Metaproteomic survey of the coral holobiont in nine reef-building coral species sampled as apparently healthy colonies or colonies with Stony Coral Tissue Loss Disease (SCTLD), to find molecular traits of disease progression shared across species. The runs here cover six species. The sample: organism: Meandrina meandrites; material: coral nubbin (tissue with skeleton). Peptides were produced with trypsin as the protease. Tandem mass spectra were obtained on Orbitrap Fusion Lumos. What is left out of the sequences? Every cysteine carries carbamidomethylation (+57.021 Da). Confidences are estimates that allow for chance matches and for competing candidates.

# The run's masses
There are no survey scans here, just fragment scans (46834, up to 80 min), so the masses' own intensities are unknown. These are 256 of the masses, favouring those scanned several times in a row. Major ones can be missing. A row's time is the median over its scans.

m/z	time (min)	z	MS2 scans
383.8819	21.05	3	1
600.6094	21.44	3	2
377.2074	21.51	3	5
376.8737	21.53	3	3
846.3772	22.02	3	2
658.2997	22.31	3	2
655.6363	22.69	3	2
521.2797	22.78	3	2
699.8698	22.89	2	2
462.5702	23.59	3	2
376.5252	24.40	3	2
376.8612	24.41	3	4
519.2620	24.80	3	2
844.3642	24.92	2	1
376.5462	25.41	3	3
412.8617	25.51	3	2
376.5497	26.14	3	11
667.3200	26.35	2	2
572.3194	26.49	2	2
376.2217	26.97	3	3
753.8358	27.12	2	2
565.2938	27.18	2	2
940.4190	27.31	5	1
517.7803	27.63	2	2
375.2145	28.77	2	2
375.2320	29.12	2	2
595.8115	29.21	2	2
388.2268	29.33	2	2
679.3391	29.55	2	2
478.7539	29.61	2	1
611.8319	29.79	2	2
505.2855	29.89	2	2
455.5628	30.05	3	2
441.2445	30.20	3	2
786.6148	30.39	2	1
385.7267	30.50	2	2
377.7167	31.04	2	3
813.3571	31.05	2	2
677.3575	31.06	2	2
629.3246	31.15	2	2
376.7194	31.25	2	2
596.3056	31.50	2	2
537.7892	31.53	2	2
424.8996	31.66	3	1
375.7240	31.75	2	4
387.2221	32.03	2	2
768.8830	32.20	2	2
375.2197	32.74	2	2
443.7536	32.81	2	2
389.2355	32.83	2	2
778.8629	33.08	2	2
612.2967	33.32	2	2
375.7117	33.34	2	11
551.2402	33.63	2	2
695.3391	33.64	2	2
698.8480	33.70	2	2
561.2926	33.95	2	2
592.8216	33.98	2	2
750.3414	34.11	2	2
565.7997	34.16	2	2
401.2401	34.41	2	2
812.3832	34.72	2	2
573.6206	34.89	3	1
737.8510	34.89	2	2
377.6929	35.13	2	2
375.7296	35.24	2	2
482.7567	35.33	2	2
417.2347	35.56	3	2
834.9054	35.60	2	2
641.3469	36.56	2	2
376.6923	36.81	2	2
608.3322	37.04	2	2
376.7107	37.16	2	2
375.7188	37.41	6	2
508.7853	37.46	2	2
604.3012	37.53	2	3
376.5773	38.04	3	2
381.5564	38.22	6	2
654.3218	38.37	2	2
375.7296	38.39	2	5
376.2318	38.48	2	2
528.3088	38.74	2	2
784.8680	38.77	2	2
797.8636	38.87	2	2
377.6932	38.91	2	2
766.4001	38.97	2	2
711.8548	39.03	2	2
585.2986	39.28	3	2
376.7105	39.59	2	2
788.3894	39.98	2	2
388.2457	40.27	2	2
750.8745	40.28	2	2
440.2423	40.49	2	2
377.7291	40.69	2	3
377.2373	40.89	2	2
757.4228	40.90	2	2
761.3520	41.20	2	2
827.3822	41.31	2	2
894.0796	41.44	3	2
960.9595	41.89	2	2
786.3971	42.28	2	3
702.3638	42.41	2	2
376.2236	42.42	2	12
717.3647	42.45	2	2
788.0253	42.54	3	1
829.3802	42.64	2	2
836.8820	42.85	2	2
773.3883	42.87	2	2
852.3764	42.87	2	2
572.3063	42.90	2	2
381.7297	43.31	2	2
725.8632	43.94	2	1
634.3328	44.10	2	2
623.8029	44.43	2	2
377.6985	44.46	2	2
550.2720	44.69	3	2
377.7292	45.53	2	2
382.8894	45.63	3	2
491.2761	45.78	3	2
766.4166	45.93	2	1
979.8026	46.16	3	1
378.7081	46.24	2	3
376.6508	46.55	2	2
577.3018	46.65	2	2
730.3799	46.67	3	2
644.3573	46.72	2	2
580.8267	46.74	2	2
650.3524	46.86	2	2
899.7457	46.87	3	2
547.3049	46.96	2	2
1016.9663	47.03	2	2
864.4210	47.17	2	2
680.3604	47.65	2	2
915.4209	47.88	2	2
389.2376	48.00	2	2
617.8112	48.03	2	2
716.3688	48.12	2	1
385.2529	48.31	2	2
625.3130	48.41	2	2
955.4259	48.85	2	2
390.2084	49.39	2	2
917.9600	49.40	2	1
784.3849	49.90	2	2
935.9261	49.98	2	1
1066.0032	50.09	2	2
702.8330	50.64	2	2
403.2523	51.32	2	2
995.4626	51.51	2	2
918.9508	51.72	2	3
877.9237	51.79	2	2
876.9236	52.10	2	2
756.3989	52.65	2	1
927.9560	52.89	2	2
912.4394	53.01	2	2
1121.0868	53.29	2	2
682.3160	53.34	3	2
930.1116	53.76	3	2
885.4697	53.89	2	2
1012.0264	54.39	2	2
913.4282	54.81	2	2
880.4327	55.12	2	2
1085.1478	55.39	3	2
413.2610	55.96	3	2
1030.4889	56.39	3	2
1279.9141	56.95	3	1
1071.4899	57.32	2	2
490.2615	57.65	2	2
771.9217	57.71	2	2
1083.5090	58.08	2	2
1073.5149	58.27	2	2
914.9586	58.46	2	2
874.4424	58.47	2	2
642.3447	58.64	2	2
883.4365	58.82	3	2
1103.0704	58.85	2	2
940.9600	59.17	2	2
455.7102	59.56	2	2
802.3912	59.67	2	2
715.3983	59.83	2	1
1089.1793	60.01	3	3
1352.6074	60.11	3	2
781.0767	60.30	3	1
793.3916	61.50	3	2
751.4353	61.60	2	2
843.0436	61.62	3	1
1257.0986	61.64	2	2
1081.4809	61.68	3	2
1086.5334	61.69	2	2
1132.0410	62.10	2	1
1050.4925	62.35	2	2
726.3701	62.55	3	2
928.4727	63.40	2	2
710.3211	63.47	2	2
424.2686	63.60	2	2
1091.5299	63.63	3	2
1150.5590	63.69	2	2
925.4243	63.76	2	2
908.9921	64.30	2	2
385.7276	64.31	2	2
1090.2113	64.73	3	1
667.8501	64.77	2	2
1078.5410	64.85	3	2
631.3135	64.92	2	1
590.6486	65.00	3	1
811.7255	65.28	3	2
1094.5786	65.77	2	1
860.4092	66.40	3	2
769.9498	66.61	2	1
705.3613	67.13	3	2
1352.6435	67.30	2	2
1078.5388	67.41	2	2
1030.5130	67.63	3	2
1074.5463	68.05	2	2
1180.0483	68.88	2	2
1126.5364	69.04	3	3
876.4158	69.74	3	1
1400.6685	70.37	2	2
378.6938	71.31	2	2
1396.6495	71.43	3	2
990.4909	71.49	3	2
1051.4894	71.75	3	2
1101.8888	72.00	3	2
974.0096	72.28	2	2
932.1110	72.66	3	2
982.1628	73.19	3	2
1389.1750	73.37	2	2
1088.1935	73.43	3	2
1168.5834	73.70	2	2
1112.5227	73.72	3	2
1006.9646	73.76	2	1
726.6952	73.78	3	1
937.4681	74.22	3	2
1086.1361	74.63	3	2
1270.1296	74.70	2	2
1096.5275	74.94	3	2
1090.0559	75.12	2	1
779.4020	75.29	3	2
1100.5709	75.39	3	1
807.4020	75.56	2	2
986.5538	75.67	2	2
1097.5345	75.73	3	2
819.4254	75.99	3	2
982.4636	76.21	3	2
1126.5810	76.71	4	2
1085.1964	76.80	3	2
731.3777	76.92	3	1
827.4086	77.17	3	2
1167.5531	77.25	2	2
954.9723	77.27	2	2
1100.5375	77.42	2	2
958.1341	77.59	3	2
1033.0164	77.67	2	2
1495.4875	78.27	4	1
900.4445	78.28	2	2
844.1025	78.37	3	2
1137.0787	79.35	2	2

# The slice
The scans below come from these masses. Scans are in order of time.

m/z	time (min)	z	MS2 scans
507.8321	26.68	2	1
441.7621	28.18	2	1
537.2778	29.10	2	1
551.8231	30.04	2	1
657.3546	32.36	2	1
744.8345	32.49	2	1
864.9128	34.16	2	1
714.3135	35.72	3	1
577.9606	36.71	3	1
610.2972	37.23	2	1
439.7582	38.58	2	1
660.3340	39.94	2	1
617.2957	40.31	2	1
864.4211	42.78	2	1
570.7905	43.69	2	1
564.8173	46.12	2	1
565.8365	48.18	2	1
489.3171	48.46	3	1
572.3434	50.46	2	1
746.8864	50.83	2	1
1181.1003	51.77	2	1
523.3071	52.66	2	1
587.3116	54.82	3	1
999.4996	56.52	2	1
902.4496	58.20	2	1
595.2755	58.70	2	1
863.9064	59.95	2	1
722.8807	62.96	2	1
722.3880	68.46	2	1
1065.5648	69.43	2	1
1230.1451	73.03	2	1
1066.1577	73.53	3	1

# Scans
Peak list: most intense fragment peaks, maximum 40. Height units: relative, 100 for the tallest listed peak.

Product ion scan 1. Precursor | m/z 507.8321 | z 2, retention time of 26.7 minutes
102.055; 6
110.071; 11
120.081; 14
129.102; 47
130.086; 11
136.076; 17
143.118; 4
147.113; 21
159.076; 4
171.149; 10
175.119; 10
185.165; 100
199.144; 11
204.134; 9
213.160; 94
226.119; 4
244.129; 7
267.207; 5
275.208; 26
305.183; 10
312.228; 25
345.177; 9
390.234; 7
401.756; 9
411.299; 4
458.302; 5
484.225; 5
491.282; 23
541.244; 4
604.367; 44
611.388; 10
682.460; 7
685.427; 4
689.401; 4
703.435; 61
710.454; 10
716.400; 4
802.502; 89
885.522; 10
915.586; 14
What it could be:
1. VLVVLTDKK (confidence 50%)
2. VIVVITDKK (confidence 50%)
Ion assignments for the leading candidate: y1+ = 147.113 | y2+ = 275.208 | y3+ = 390.234 | y4+ = 491.282 | y5+ = 604.367 | y6+ = 703.435 | y7+ = 802.502 | y7++ = 401.756 | y8+ = 915.586 | y8++ = 458.302 | b2+ = 213.160 | b3+ = 312.228 | b4+ = 411.299 | y1-H2O+ = 129.102 | y1-NH3+ = 130.086 | y6-H2O+ = 685.427 | a2+ = 185.165 | VV-CO internal = 171.149 | VV internal = 199.144 | DK internal = 244.129 | TDK internal = 345.177

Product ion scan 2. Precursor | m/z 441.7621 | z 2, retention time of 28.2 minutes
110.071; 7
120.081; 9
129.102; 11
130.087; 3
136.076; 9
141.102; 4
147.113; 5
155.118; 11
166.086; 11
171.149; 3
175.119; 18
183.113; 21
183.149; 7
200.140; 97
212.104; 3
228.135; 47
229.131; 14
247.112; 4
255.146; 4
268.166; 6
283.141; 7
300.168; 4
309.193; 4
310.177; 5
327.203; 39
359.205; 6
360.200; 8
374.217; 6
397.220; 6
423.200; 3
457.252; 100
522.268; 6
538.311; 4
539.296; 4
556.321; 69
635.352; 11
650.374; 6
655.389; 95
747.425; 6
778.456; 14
What it could be:
1. NLVVPGGAR (confidence 99%)
Ion assignments: y1+ = 175.119 | y4+ = 360.200 | y5+ = 457.252 | y5++ = 229.131 | y6+ = 556.321 | y7+ = 655.389 | b2+ = 228.135 | b3+ = 327.203 | y6-NH3+ = 539.296 | b3-H2O+ = 309.193 | b3-NH3+ = 310.177 | a2+ = 200.140 | PGG internal = 212.104 | PGGA internal = 283.141

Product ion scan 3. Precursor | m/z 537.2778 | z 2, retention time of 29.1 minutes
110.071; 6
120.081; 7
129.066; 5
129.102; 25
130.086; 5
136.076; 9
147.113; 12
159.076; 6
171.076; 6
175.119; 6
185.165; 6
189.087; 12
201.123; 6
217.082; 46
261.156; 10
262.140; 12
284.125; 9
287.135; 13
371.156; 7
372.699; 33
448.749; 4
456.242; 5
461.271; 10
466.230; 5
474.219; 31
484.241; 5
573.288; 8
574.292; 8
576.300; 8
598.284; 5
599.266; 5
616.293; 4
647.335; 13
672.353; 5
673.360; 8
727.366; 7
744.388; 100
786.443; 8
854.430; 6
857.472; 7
What it could be:
1. TGELVVPDDK picked at isotope +1 (confidence 90%)
Ion assignments: y1+ = 147.113 | y2+ = 262.140 | y4+ = 474.219 | y5+ = 573.288 | y6+ = 672.353 | b2+ = 159.076 | y1-H2O+ = 129.102 | y1-NH3+ = 130.086 | y5+ iso1 = 574.292 | y6+ iso1 = 673.360

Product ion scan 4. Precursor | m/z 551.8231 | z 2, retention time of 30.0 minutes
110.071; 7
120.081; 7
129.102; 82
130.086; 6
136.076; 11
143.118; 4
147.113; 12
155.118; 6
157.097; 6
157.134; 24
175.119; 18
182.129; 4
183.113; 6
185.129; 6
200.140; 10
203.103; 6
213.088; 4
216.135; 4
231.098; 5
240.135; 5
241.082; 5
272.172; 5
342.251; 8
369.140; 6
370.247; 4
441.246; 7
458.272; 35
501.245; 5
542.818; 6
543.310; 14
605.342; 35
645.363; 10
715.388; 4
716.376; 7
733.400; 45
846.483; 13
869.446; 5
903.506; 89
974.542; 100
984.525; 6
What it could be:
1. KAGLQFPVSR (confidence 99%)
Ion assignments: y1+ = 175.119 | y4+ = 458.272 | y5+ = 605.342 | y6+ = 733.400 | y7+ = 846.483 | y8+ = 903.506 | y9+ = 974.542 | b2+ = 200.140 | b4+ = 370.247 | y4-NH3+ = 441.246 | y6-H2O+ = 715.388 | y6-NH3+ = 716.376 | b2-H2O+ = 182.129 | b2-NH3+ = 183.113 | b3-NH3+ = 240.135 | a4+ = 342.251 | precursor-H2O++ = 542.818 | precursor-NH3++ = 543.310 | imm. F = 120.081

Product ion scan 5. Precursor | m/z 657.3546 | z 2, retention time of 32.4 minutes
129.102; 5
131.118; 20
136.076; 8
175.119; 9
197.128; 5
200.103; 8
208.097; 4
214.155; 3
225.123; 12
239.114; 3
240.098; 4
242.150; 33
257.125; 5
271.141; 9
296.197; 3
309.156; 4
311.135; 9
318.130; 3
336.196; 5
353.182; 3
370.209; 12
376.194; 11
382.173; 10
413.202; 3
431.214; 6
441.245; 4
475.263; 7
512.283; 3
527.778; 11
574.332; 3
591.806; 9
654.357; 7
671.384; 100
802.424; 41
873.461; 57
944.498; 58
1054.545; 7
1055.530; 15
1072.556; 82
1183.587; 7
What it could be:
1. LQQAAMPVVSNR (confidence 99%)
Ion assignments: y1+ = 175.119 | y3+ = 376.194 | y4+ = 475.263 | y5+ = 574.332 | y6+ = 671.384 | y6++ = 336.196 | y7+ = 802.424 | y8+ = 873.461 | y9+ = 944.498 | y10+ = 1072.556 | b2+ = 242.150 | b3+ = 370.209 | b4+ = 441.245 | b5+ = 512.283 | y6-NH3+ = 654.357 | y10-H2O+ = 1054.545 | y10-NH3+ = 1055.530 | y10-H2O++ = 527.778 | y11-NH3+ = 1183.587 | y11-H2O++ = 591.806 | b2-NH3+ = 225.123 | b3-NH3+ = 353.182 | a2+ = 214.155 | PV internal = 197.128 | QA internal = 200.103 | QQ internal = 257.125 | QAA internal = 271.141 | PVV internal = 296.197

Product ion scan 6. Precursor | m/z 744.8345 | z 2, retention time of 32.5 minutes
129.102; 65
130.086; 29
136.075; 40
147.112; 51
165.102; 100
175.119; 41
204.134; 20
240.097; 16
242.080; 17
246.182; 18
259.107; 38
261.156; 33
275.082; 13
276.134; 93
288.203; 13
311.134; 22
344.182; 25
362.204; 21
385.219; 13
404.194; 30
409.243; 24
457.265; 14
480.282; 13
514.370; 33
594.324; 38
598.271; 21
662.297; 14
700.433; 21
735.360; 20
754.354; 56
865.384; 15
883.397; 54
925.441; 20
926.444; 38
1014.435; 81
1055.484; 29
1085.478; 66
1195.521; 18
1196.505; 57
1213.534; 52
What it could be:
1. FQQAMECGGAYVK (confidence 99%)
Ion assignments: y1+ = 147.112 | y2+ = 246.182 | y3+ = 409.243 | y4+ = 480.282 | y6+ = 594.324 | y7+ = 754.354 | y8+ = 883.397 | y9+ = 1014.435 | y10+ = 1085.478 | y11+ = 1213.534 | b2+ = 276.134 | b3+ = 404.194 | y1-H2O+ = 129.102 | y1-NH3+ = 130.086 | y8-H2O+ = 865.384 | y11-H2O+ = 1195.521 | y11-NH3+ = 1196.505 | y11-H2O++ = 598.271 | y12-H2O++ = 662.297 | b2-NH3+ = 259.107 | CGG internal = 275.082 | imm. Y = 136.075

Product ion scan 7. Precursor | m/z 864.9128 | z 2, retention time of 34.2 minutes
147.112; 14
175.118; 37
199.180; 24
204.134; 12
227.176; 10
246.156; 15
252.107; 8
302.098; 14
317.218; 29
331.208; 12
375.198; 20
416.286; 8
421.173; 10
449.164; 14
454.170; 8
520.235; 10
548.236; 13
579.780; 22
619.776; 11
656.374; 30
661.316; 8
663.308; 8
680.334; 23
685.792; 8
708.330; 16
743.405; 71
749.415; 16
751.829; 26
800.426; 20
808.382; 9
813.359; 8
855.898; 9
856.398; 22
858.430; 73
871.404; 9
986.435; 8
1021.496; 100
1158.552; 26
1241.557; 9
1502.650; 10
What it could be:
1. LIDNN[Deamidated]HYDSPAIAER (confidence 50%)
2. LIDN[Deamidated]NHYDSPAIAER (confidence 45%)
Ion assignments for the leading candidate: y1+ = 175.118 | y3+ = 375.198 | y6+ = 656.374 | y7+ = 743.405 | y8+ = 858.430 | y9+ = 1021.496 | y10+ = 1158.552 | y10++ = 579.780 | y13+ = 1502.650 | y13++ = 751.829 | b2+ = 227.176 | b6+ = 708.330 | b7+ = 871.404 | b11+ = 1241.557 | a2+ = 199.180 | a6+ = 680.334 | precursor-H2O++ = 855.898 | precursor-NH3++ = 856.398

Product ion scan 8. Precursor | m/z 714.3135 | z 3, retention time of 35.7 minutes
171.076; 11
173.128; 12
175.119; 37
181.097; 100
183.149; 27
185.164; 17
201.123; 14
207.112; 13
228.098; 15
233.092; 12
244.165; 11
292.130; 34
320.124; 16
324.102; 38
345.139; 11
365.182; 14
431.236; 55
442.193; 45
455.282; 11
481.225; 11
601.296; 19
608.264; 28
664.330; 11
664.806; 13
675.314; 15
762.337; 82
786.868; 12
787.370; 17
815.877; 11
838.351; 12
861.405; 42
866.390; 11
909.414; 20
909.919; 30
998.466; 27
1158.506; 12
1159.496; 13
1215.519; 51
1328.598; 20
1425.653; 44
What it could be:
1. YCSTGFPIGCHVSEDGQAR (confidence 99%)
Ion assignments: y1+ = 175.119 | y4+ = 431.236 | y6+ = 675.314 | y7+ = 762.337 | y8+ = 861.405 | y9+ = 998.466 | y10+ = 1158.506 | y11+ = 1215.519 | y11++ = 608.264 | y12+ = 1328.598 | y12++ = 664.806 | y13+ = 1425.653 | y14++ = 786.868 | y17++ = 909.414 | b2+ = 324.102 | y14++ iso1 = 787.370 | y17++ iso1 = 909.919

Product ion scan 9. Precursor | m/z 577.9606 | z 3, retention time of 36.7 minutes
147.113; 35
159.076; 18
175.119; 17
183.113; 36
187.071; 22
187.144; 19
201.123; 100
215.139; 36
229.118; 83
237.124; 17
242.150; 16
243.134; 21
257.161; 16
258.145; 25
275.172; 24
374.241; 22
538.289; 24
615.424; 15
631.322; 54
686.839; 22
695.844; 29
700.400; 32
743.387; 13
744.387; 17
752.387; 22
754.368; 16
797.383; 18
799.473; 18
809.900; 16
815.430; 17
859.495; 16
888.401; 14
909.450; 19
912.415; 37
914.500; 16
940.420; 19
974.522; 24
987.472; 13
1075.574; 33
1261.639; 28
What it could be: none found

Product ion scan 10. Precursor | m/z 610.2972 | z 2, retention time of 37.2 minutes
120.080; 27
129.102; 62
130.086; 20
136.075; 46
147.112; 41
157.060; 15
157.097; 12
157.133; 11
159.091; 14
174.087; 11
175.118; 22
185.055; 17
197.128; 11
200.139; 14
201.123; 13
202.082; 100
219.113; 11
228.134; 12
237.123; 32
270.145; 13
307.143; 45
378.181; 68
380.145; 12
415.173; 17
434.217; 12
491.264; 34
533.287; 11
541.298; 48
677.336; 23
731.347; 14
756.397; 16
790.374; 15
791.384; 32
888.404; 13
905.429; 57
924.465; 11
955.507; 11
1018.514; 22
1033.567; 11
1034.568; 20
What it could be:
1. SNINNWIACK (confidence 99%)
Ion assignments: y1+ = 147.112 | y2+ = 307.143 | y3+ = 378.181 | y4+ = 491.264 | y5+ = 677.336 | y6+ = 791.384 | y7+ = 905.429 | y8+ = 1018.514 | b2+ = 202.082 | y1-H2O+ = 129.102 | y1-NH3+ = 130.086 | y7-NH3+ = 888.404 | b2-NH3+ = 185.055 | a2+ = 174.087 | NI-CO internal = 200.139 | NI internal = 228.134 | NNW internal = 415.173 | imm. W = 159.091

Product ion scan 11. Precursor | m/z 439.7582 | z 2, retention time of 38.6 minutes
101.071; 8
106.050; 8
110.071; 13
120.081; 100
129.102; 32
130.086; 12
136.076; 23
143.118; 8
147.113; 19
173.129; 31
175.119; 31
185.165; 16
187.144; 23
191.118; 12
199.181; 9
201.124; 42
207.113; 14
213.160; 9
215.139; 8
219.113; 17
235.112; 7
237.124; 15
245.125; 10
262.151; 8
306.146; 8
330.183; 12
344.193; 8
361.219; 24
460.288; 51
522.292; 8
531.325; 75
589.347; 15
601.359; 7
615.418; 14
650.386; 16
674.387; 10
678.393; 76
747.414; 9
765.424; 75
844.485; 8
What it could be:
1. LSFAVVSR (confidence 99%)
Ion assignments: y1+ = 175.119 | y2+ = 262.151 | y3+ = 361.219 | y4+ = 460.288 | y5+ = 531.325 | y6+ = 678.393 | y7+ = 765.424 | b2+ = 201.124 | y2-NH3+ = 245.125 | y3-NH3+ = 344.193 | y7-H2O+ = 747.414 | b3-H2O+ = 330.183 | a2+ = 173.129 | FA-CO internal = 191.118 | FA internal = 219.113 | SFA internal = 306.146 | imm. F = 120.081

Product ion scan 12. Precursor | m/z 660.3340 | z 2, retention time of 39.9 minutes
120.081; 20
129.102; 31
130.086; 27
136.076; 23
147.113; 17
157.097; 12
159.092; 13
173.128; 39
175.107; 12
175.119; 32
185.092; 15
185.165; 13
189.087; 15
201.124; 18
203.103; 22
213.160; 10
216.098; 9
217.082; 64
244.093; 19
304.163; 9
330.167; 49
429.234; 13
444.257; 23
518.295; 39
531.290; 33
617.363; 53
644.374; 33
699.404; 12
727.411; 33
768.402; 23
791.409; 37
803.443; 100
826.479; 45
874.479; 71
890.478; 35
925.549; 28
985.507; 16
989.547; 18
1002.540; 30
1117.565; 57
What it could be: no reliable match

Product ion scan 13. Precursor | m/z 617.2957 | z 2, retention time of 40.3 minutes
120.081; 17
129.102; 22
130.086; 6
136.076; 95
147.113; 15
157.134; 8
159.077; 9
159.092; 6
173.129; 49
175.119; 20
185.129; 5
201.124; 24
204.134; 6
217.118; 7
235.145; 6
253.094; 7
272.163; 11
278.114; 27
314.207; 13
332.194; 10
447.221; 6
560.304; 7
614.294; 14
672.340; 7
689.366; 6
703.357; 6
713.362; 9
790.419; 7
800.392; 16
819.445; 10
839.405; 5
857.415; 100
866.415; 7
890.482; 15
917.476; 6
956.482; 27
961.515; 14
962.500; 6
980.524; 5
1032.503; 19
What it could be:
1. GGYVGSVYFER (confidence 90%)
Ion assignments: y1+ = 175.119 | y4+ = 614.294 | y5+ = 713.362 | y6+ = 800.392 | y7+ = 857.415 | y8+ = 956.482 | b3+ = 278.114 | y7-H2O+ = 839.405 | imm. F = 120.081 | imm. Y = 136.076
Further peaks fit a co-eluting peptide: SALAATEELSIK (2+), giving y1+ = 147.113 | b2+ = 159.077 | b3+ = 272.163 | y7+ = 819.445 | y8+ = 890.482 | y9+ = 961.515

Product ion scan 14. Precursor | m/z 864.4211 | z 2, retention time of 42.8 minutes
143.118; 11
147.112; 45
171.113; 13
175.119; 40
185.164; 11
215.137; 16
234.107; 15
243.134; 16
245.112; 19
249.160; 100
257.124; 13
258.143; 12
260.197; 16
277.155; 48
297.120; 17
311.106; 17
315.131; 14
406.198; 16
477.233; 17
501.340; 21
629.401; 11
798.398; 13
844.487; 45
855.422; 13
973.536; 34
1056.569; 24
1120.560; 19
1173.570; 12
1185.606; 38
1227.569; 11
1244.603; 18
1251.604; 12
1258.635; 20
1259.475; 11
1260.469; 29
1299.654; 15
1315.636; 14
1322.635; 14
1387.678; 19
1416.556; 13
What it could be:
1. YLEAMM[Oxidation]ESQQQLIK (confidence 98%)
Ion assignments: y1+ = 147.112 | y2+ = 260.197 | y4+ = 501.340 | y5+ = 629.401 | y7+ = 844.487 | y8+ = 973.536 | y9+ = 1120.560 | y10+ = 1251.604 | y11+ = 1322.635 | b2+ = 277.155 | b3+ = 406.198 | b4+ = 477.233 | y9-CH4SO+ = 1056.569 | a2+ = 249.160 | precursor-H2O++ = 855.422 | LE-CO internal = 215.137 | LE internal = 243.134 | QQ internal = 257.124

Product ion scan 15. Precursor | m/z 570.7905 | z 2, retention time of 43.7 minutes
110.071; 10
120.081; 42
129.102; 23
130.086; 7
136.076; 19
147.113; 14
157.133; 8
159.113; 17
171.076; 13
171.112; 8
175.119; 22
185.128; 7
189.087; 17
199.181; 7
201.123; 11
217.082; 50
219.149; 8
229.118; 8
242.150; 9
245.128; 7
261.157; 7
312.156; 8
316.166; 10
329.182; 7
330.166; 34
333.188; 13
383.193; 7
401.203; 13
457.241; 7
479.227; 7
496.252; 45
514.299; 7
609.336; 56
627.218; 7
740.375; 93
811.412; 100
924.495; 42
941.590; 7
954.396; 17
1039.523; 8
What it could be:
1. TDLAMLYASR (confidence 99%)
Ion assignments: y1+ = 175.119 | y3+ = 333.188 | y4+ = 496.252 | y5+ = 609.336 | y6+ = 740.375 | y7+ = 811.412 | y8+ = 924.495 | y9+ = 1039.523 | b2+ = 217.082 | b3+ = 330.166 | b4+ = 401.203 | y4-NH3+ = 479.227 | b3-H2O+ = 312.156 | b4-H2O+ = 383.193 | a2+ = 189.087 | LA-CO internal = 157.133 | LA internal = 185.128 | DL-CO internal = 201.123 | DL internal = 229.118 | LAM internal = 316.166 | imm. Y = 136.076

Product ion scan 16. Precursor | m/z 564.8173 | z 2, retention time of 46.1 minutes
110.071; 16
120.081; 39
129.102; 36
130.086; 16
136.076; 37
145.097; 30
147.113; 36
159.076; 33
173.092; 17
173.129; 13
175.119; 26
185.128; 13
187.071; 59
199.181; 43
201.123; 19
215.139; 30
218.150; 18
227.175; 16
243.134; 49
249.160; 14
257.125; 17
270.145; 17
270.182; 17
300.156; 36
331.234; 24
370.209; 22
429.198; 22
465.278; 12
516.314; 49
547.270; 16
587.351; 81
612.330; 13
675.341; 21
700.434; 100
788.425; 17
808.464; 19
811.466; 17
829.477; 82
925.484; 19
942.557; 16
What it could be:
1. DALELAGQIAK (confidence 99%)
Ion assignments: y1+ = 147.113 | y2+ = 218.150 | y3+ = 331.234 | y5+ = 516.314 | y6+ = 587.351 | y7+ = 700.434 | y8+ = 829.477 | y9+ = 942.557 | b2+ = 187.071 | b3+ = 300.156 | b4+ = 429.198 | y1-H2O+ = 129.102 | y1-NH3+ = 130.086 | y2-NH3+ = 201.123 | y8-H2O+ = 811.466 | a2+ = 159.076 | AL internal = 185.128 | LE-CO internal = 215.139 | LE internal = 243.134 | AGQ internal = 257.125 | LAGQ internal = 370.209

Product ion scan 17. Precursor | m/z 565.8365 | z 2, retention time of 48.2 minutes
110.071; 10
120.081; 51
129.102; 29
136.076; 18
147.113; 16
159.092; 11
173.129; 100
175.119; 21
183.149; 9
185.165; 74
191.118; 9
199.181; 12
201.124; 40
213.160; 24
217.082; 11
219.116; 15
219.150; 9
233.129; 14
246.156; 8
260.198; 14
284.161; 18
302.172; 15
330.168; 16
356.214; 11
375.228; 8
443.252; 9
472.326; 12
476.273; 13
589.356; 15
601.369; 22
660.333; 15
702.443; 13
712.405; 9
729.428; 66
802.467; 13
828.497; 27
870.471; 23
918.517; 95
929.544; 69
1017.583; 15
What it could be:
1. IVSEILTDLK (confidence 99%)
Ion assignments: y1+ = 147.113 | y2+ = 260.198 | y3+ = 375.228 | y4+ = 476.273 | y5+ = 589.356 | y6+ = 702.443 | y8+ = 918.517 | y9+ = 1017.583 | b2+ = 213.160 | y1-H2O+ = 129.102 | a2+ = 185.165 | SEI internal = 330.168 | SEIL internal = 443.252

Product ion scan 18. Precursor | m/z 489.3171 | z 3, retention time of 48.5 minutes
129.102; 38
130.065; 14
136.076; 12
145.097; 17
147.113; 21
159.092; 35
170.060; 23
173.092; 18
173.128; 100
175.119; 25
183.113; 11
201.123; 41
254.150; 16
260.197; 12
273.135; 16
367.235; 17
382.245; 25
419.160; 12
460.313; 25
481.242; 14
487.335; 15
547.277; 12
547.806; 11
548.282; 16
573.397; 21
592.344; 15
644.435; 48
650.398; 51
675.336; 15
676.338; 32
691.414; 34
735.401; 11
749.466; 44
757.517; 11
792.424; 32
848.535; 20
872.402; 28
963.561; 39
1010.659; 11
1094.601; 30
What it could be:
1. EVVKPGVIAISLIK (confidence 99%)
Ion assignments: y1+ = 147.113 | y2+ = 260.197 | y4+ = 460.313 | y5+ = 573.397 | y6+ = 644.435 | y7+ = 757.517 | y10+ = 1010.659 | y1-H2O+ = 129.102 | b6-H2O+ = 592.344 | b7-H2O+ = 691.414 | a2+ = 201.123 | PGV internal = 254.150 | PGVI internal = 367.235 | VKPG internal = 382.245
Further peaks fit a co-eluting peptide: TVTAMDVVYALKR (3+), giving y1+ = 175.119 | y4+ = 487.335 | y5+ = 650.398 | y6+ = 749.466 | y7+ = 848.535 | y8+ = 963.561 | y9+ = 1094.601

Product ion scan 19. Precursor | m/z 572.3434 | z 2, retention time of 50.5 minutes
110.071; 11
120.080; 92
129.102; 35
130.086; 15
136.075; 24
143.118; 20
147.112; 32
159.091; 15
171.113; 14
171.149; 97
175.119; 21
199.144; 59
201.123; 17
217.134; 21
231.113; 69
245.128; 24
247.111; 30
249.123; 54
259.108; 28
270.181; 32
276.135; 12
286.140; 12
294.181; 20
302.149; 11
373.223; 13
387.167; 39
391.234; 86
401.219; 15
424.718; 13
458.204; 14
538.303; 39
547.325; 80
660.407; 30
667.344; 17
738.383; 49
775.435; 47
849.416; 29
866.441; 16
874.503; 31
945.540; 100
What it could be:
1. VVAVDLPGFVK (confidence 99%)
Ion assignments: y1+ = 147.112 | y5+ = 547.325 | y6+ = 660.407 | y7+ = 775.435 | y8+ = 874.503 | y9+ = 945.540 | b2+ = 199.144 | b3+ = 270.181 | y1-H2O+ = 129.102 | y1-NH3+ = 130.086 | a2+ = 171.149 | VA-CO internal = 143.118 | VA internal = 171.113 | AVD internal = 286.140 | PGF internal = 302.149 | PGFV internal = 401.219 | imm. F = 120.080

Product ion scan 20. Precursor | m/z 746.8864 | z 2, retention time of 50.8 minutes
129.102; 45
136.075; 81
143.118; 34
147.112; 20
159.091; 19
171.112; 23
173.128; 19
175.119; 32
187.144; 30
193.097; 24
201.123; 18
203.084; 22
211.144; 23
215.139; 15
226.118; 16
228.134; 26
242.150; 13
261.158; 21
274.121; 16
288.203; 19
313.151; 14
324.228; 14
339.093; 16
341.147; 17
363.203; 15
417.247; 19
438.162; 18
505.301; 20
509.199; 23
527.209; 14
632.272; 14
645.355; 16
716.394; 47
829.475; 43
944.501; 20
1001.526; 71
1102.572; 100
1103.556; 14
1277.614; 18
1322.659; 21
What it could be:
1. GIGYTGDIALDEIR (confidence 99%)
Ion assignments: y1+ = 175.119 | y2+ = 288.203 | y3+ = 417.247 | y5+ = 645.355 | y6+ = 716.394 | y7+ = 829.475 | y8+ = 944.501 | y9+ = 1001.526 | y10+ = 1102.572 | y12+ = 1322.659 | b2+ = 171.112 | b3+ = 228.134 | a2+ = 143.118 | imm. Y = 136.075

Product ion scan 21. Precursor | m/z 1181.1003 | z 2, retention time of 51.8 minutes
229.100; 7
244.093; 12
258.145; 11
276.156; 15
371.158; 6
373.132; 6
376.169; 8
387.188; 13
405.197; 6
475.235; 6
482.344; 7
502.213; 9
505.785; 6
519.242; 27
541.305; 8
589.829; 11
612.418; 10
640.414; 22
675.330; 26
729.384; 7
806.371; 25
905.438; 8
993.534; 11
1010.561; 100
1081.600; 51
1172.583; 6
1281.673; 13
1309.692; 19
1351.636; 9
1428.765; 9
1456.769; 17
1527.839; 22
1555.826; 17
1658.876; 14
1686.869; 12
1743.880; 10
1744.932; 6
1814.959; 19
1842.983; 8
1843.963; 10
What it could be: unknown

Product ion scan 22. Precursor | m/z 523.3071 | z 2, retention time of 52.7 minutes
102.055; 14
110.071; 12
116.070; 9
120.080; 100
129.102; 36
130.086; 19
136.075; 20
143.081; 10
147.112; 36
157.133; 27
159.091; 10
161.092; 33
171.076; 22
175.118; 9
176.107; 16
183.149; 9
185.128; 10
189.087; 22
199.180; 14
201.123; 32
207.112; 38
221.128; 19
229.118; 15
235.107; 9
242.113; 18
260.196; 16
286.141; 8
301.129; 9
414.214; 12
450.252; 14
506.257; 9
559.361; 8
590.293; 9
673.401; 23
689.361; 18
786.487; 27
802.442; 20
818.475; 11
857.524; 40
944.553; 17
What it could be:
1. TSALNWLIK (confidence 99%)
Ion assignments: y1+ = 147.112 | y2+ = 260.196 | y4+ = 559.361 | y5+ = 673.401 | y6+ = 786.487 | y7+ = 857.524 | y8+ = 944.553 | b2+ = 189.087 | y1-H2O+ = 129.102 | y1-NH3+ = 130.086 | b2-H2O+ = 171.076 | b3-H2O+ = 242.113 | a2+ = 161.092 | LNW internal = 414.214 | imm. W = 159.091

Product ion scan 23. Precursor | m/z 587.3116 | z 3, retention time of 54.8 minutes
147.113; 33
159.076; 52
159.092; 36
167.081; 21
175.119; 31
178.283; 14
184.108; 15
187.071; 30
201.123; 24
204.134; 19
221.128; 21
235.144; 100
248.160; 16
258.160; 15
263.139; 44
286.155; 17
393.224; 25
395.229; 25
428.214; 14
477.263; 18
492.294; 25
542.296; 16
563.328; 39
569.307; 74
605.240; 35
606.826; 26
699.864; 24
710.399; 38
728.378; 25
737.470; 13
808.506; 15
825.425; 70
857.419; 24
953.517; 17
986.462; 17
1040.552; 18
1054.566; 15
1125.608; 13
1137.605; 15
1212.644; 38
What it could be:
1. YVVWSADMAHVALLGK (confidence 99%)
Ion assignments: y1+ = 147.113 | y2+ = 204.134 | y7+ = 737.470 | y8+ = 808.506 | y10+ = 1054.566 | y11+ = 1125.608 | y12+ = 1212.644 | y12++ = 606.826 | y13++ = 699.864 | b2+ = 263.139 | a2+ = 235.144 | imm. W = 159.092

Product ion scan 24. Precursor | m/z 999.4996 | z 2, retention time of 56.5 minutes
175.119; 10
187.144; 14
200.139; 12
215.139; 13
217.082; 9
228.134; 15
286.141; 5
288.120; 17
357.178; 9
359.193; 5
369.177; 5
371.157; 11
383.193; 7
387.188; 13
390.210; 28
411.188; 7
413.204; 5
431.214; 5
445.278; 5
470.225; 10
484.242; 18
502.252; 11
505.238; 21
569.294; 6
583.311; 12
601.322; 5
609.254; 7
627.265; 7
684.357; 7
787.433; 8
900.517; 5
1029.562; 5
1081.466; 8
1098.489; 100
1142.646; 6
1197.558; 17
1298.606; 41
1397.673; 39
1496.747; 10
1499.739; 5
What it could be:
1. TITDAVVTVPAYFN[Deamidated]DSQR (confidence 95%)
Ion assignments: y1+ = 175.119 | y3+ = 390.210 | y4+ = 505.238 | y9+ = 1098.489 | y10+ = 1197.558 | y11+ = 1298.606 | y12+ = 1397.673 | y13+ = 1496.747 | b2+ = 215.139 | b4+ = 431.214 | b5+ = 502.252 | b6+ = 601.322 | y9-NH3+ = 1081.466 | b4-H2O+ = 413.204 | b5-H2O+ = 484.242 | b6-H2O+ = 583.311 | a2+ = 187.144 | TD internal = 217.082 | DAV internal = 286.141 | TDA internal = 288.120 | TDAV internal = 387.188

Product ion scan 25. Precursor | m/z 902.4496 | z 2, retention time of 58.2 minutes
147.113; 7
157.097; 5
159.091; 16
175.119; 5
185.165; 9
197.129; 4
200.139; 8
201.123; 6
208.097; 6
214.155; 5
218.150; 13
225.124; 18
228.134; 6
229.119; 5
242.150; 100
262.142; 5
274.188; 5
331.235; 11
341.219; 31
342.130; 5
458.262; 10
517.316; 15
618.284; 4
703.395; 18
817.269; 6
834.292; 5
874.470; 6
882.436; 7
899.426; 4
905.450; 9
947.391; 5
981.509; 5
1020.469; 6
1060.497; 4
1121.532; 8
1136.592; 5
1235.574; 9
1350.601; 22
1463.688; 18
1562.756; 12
What it could be: not identified

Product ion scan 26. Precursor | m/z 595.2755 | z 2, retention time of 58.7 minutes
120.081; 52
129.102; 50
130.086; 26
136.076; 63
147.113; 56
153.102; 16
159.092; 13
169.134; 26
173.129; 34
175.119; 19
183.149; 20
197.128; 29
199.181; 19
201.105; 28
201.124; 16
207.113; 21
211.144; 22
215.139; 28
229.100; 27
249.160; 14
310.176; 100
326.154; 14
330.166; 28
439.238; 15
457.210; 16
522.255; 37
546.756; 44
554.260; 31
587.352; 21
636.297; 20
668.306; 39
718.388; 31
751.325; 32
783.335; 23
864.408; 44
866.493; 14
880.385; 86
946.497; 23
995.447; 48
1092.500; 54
What it could be:
1. PPMIDNPDYK (confidence 90%)
Ion assignments: y1+ = 147.113 | y2+ = 310.176 | y4+ = 522.255 | y5+ = 636.297 | y6+ = 751.325 | y7+ = 864.408 | y8+ = 995.447 | y9+ = 1092.500 | y9++ = 546.756 | b3+ = 326.154 | b4+ = 439.238 | b5+ = 554.260 | b6+ = 668.306 | b8+ = 880.385 | y1-H2O+ = 129.102 | y1-NH3+ = 130.086 | PM-CO internal = 201.105 | PM internal = 229.100 | PMID internal = 457.210 | imm. Y = 136.076

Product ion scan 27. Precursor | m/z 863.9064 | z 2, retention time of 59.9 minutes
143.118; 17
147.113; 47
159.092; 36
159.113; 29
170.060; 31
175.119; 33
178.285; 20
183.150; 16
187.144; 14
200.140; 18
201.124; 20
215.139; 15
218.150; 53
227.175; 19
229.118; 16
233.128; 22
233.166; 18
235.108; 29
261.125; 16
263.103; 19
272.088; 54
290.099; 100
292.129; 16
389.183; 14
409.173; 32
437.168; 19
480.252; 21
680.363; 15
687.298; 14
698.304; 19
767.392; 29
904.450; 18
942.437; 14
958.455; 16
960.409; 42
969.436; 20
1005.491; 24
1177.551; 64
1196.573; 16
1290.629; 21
What it could be:
1. SSDFIGDTHSSIFDAK (confidence 90%)
Ion assignments: y1+ = 147.113 | y2+ = 218.150 | y4+ = 480.252 | y6+ = 680.363 | y7+ = 767.392 | y8+ = 904.450 | y9+ = 1005.491 | y11+ = 1177.551 | y12+ = 1290.629 | b3+ = 290.099 | b4+ = 437.168 | b9+ = 960.409 | y2-H2O+ = 200.140 | y2-NH3+ = 201.124 | b3-H2O+ = 272.088 | a4+ = 409.173 | DF-CO internal = 235.108 | DF internal = 263.103

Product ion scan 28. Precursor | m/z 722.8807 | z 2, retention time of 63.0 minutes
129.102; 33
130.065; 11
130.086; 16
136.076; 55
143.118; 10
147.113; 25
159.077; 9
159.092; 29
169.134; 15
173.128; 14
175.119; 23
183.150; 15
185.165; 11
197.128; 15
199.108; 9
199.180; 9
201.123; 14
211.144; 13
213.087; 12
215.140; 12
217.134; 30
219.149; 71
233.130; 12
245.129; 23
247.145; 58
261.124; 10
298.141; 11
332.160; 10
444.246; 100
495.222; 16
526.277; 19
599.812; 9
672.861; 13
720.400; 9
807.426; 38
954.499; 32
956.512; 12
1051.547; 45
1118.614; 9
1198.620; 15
What it could be:
1. FVFPFSYIPAEK (confidence 99%)
Ion assignments: y1+ = 147.113 | y4+ = 444.246 | y6+ = 720.400 | y7+ = 807.426 | y8+ = 954.499 | y9+ = 1051.547 | y9++ = 526.277 | y10+ = 1198.620 | y10++ = 599.812 | b2+ = 247.145 | y1-H2O+ = 129.102 | y1-NH3+ = 130.086 | a2+ = 219.149 | IP-CO internal = 183.150 | IP internal = 211.144 | FP-CO internal = 217.134 | FP internal = 245.129 | PAE internal = 298.141 | PFS internal = 332.160 | PFSY internal = 495.222 | imm. Y = 136.076

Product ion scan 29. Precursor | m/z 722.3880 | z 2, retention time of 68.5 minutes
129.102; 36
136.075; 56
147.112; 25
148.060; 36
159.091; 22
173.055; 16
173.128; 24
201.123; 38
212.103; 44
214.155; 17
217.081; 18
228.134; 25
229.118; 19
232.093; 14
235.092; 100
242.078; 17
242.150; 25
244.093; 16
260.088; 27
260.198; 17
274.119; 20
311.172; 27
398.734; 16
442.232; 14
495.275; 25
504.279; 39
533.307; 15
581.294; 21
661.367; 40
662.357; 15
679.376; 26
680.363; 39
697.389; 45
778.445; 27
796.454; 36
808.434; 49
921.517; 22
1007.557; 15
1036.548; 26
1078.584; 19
What it could be:
1. QLIDQVVQTALSE (confidence 90%)
Ion assignments: y1+ = 148.060 | y2+ = 235.092 | b2+ = 242.150 | b6+ = 697.389 | b7+ = 796.454 | y2-H2O+ = 217.081 | b5-NH3+ = 581.294 | b6-H2O+ = 679.376 | b6-NH3+ = 680.363 | b7-H2O+ = 778.445 | b9-H2O+ = 1007.557 | b10-H2O+ = 1078.584 | a2+ = 214.155 | DQVV internal = 442.232

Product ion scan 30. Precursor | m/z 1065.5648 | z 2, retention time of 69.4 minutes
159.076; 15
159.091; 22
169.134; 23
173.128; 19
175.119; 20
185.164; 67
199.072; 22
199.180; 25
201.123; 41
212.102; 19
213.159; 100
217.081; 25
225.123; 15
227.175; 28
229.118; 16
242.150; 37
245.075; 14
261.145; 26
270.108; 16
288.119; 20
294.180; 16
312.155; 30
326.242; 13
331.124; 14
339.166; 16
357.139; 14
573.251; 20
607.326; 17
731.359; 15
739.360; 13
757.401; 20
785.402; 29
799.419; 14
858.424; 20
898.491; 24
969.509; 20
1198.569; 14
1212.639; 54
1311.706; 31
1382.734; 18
What it could be:
1. VLIQSDELAKDVASAESLLE (confidence 90%)
Ion assignments: y2+ = 261.145 | b2+ = 213.159 | b3+ = 326.242 | b7+ = 785.402 | b8+ = 898.491 | b9+ = 969.509 | b11+ = 1212.639 | b12+ = 1311.706 | b13+ = 1382.734 | a2+ = 185.164 | a7+ = 757.401 | SAE-H2O internal = 270.108 | SAE internal = 288.119 | QSD internal = 331.124

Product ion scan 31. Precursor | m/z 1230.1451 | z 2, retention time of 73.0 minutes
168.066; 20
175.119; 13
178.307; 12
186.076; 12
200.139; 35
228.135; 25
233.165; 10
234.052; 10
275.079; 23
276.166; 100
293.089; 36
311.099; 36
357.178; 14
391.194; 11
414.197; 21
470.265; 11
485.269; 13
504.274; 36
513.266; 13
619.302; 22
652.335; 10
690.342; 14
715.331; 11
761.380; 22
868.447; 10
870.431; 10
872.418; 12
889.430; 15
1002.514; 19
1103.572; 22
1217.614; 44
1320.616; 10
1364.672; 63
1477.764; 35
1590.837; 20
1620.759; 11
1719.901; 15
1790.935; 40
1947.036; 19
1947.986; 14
What it could be:
1. NIEGVGVAELLFNTIQAADIDTR (confidence 99%)
Ion assignments: y1+ = 175.119 | y2+ = 276.166 | y3+ = 391.194 | y4+ = 504.274 | y5+ = 619.302 | y6+ = 690.342 | y7+ = 761.380 | y8+ = 889.430 | y9+ = 1002.514 | y10+ = 1103.572 | y11+ = 1217.614 | y12+ = 1364.672 | y13+ = 1477.764 | y14+ = 1590.837 | y15+ = 1719.901 | y16+ = 1790.935 | y18+ = 1947.036 | b2+ = 228.135 | b3+ = 357.178 | b4+ = 414.197 | b5+ = 513.266 | y8-NH3+ = 872.418 | b7-NH3+ = 652.335 | a2+ = 200.139 | a5+ = 485.269

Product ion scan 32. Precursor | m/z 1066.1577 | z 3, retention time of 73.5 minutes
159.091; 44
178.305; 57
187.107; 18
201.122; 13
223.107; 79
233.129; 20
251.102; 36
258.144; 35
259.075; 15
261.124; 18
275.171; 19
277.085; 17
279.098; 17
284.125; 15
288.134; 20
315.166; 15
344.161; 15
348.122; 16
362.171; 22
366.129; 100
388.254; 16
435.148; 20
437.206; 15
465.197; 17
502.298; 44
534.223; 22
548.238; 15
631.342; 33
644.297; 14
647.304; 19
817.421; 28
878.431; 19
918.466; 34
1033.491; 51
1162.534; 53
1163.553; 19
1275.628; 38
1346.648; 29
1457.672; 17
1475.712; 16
What it could be:
1. SYN[Deamidated]VSINPYTWFTM[Oxidation]EALEDTWENLQK (confidence 95%)
Ion assignments: y2+ = 275.171 | y3+ = 388.254 | y4+ = 502.298 | y5+ = 631.342 | y6+ = 817.421 | y7+ = 918.466 | y8+ = 1033.491 | y9+ = 1162.534 | y10+ = 1275.628 | y11+ = 1346.648 | b2+ = 251.102 | b3+ = 366.129 | b4+ = 465.197 | y2-NH3+ = 258.144 | b3-H2O+ = 348.122 | b5-H2O+ = 534.223 | b6-H2O+ = 647.304 | a2+ = 223.107 | VS internal = 187.107 | SI internal = 201.122 | PY-CO internal = 233.129 | M[Oxidation]E-H2O internal = 259.075 | PY internal = 261.124 | M[Oxidation]E internal = 277.085 | YN[Deamidated] internal = 279.098 | TW internal = 288.134 | SIN internal = 315.166 | PYT-H2O internal = 344.161 | PYT internal = 362.171 | imm. W = 159.091

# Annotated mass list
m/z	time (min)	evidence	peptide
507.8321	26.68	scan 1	VLVVLTDKK (I or L uncertain)
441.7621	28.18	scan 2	NLVVPGGAR
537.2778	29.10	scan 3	TGELVVPDDK picked at isotope +1
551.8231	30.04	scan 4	KAGLQFPVSR
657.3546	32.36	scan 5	LQQAAMPVVSNR
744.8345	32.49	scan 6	FQQAMECGGAYVK
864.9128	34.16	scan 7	LIDNN[Deamidated]HYDSPAIAER (site uncertain)
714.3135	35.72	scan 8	YCSTGFPIGCHVSEDGQAR
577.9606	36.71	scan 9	not assigned
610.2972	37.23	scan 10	SNINNWIACK
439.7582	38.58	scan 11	LSFAVVSR
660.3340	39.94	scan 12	not assigned
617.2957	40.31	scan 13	GGYVGSVYFER
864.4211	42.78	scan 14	YLEAMM[Oxidation]ESQQQLIK
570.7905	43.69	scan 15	TDLAMLYASR
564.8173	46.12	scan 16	DALELAGQIAK
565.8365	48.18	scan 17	IVSEILTDLK
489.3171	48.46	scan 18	EVVKPGVIAISLIK
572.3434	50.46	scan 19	VVAVDLPGFVK
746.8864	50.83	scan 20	GIGYTGDIALDEIR
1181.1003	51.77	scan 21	not assigned
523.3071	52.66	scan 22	TSALNWLIK
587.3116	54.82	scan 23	YVVWSADMAHVALLGK
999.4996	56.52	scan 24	TITDAVVTVPAYFN[Deamidated]DSQR
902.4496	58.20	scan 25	not assigned
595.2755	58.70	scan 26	PPMIDNPDYK
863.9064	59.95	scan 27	SSDFIGDTHSSIFDAK
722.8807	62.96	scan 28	FVFPFSYIPAEK
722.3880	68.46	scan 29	QLIDQVVQTALSE
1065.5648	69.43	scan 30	VLIQSDELAKDVASAESLLE
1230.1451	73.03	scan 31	NIEGVGVAELLFNTIQAADIDTR
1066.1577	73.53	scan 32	SYN[Deamidated]VSINPYTWFTM[Oxidation]EALEDTWENLQK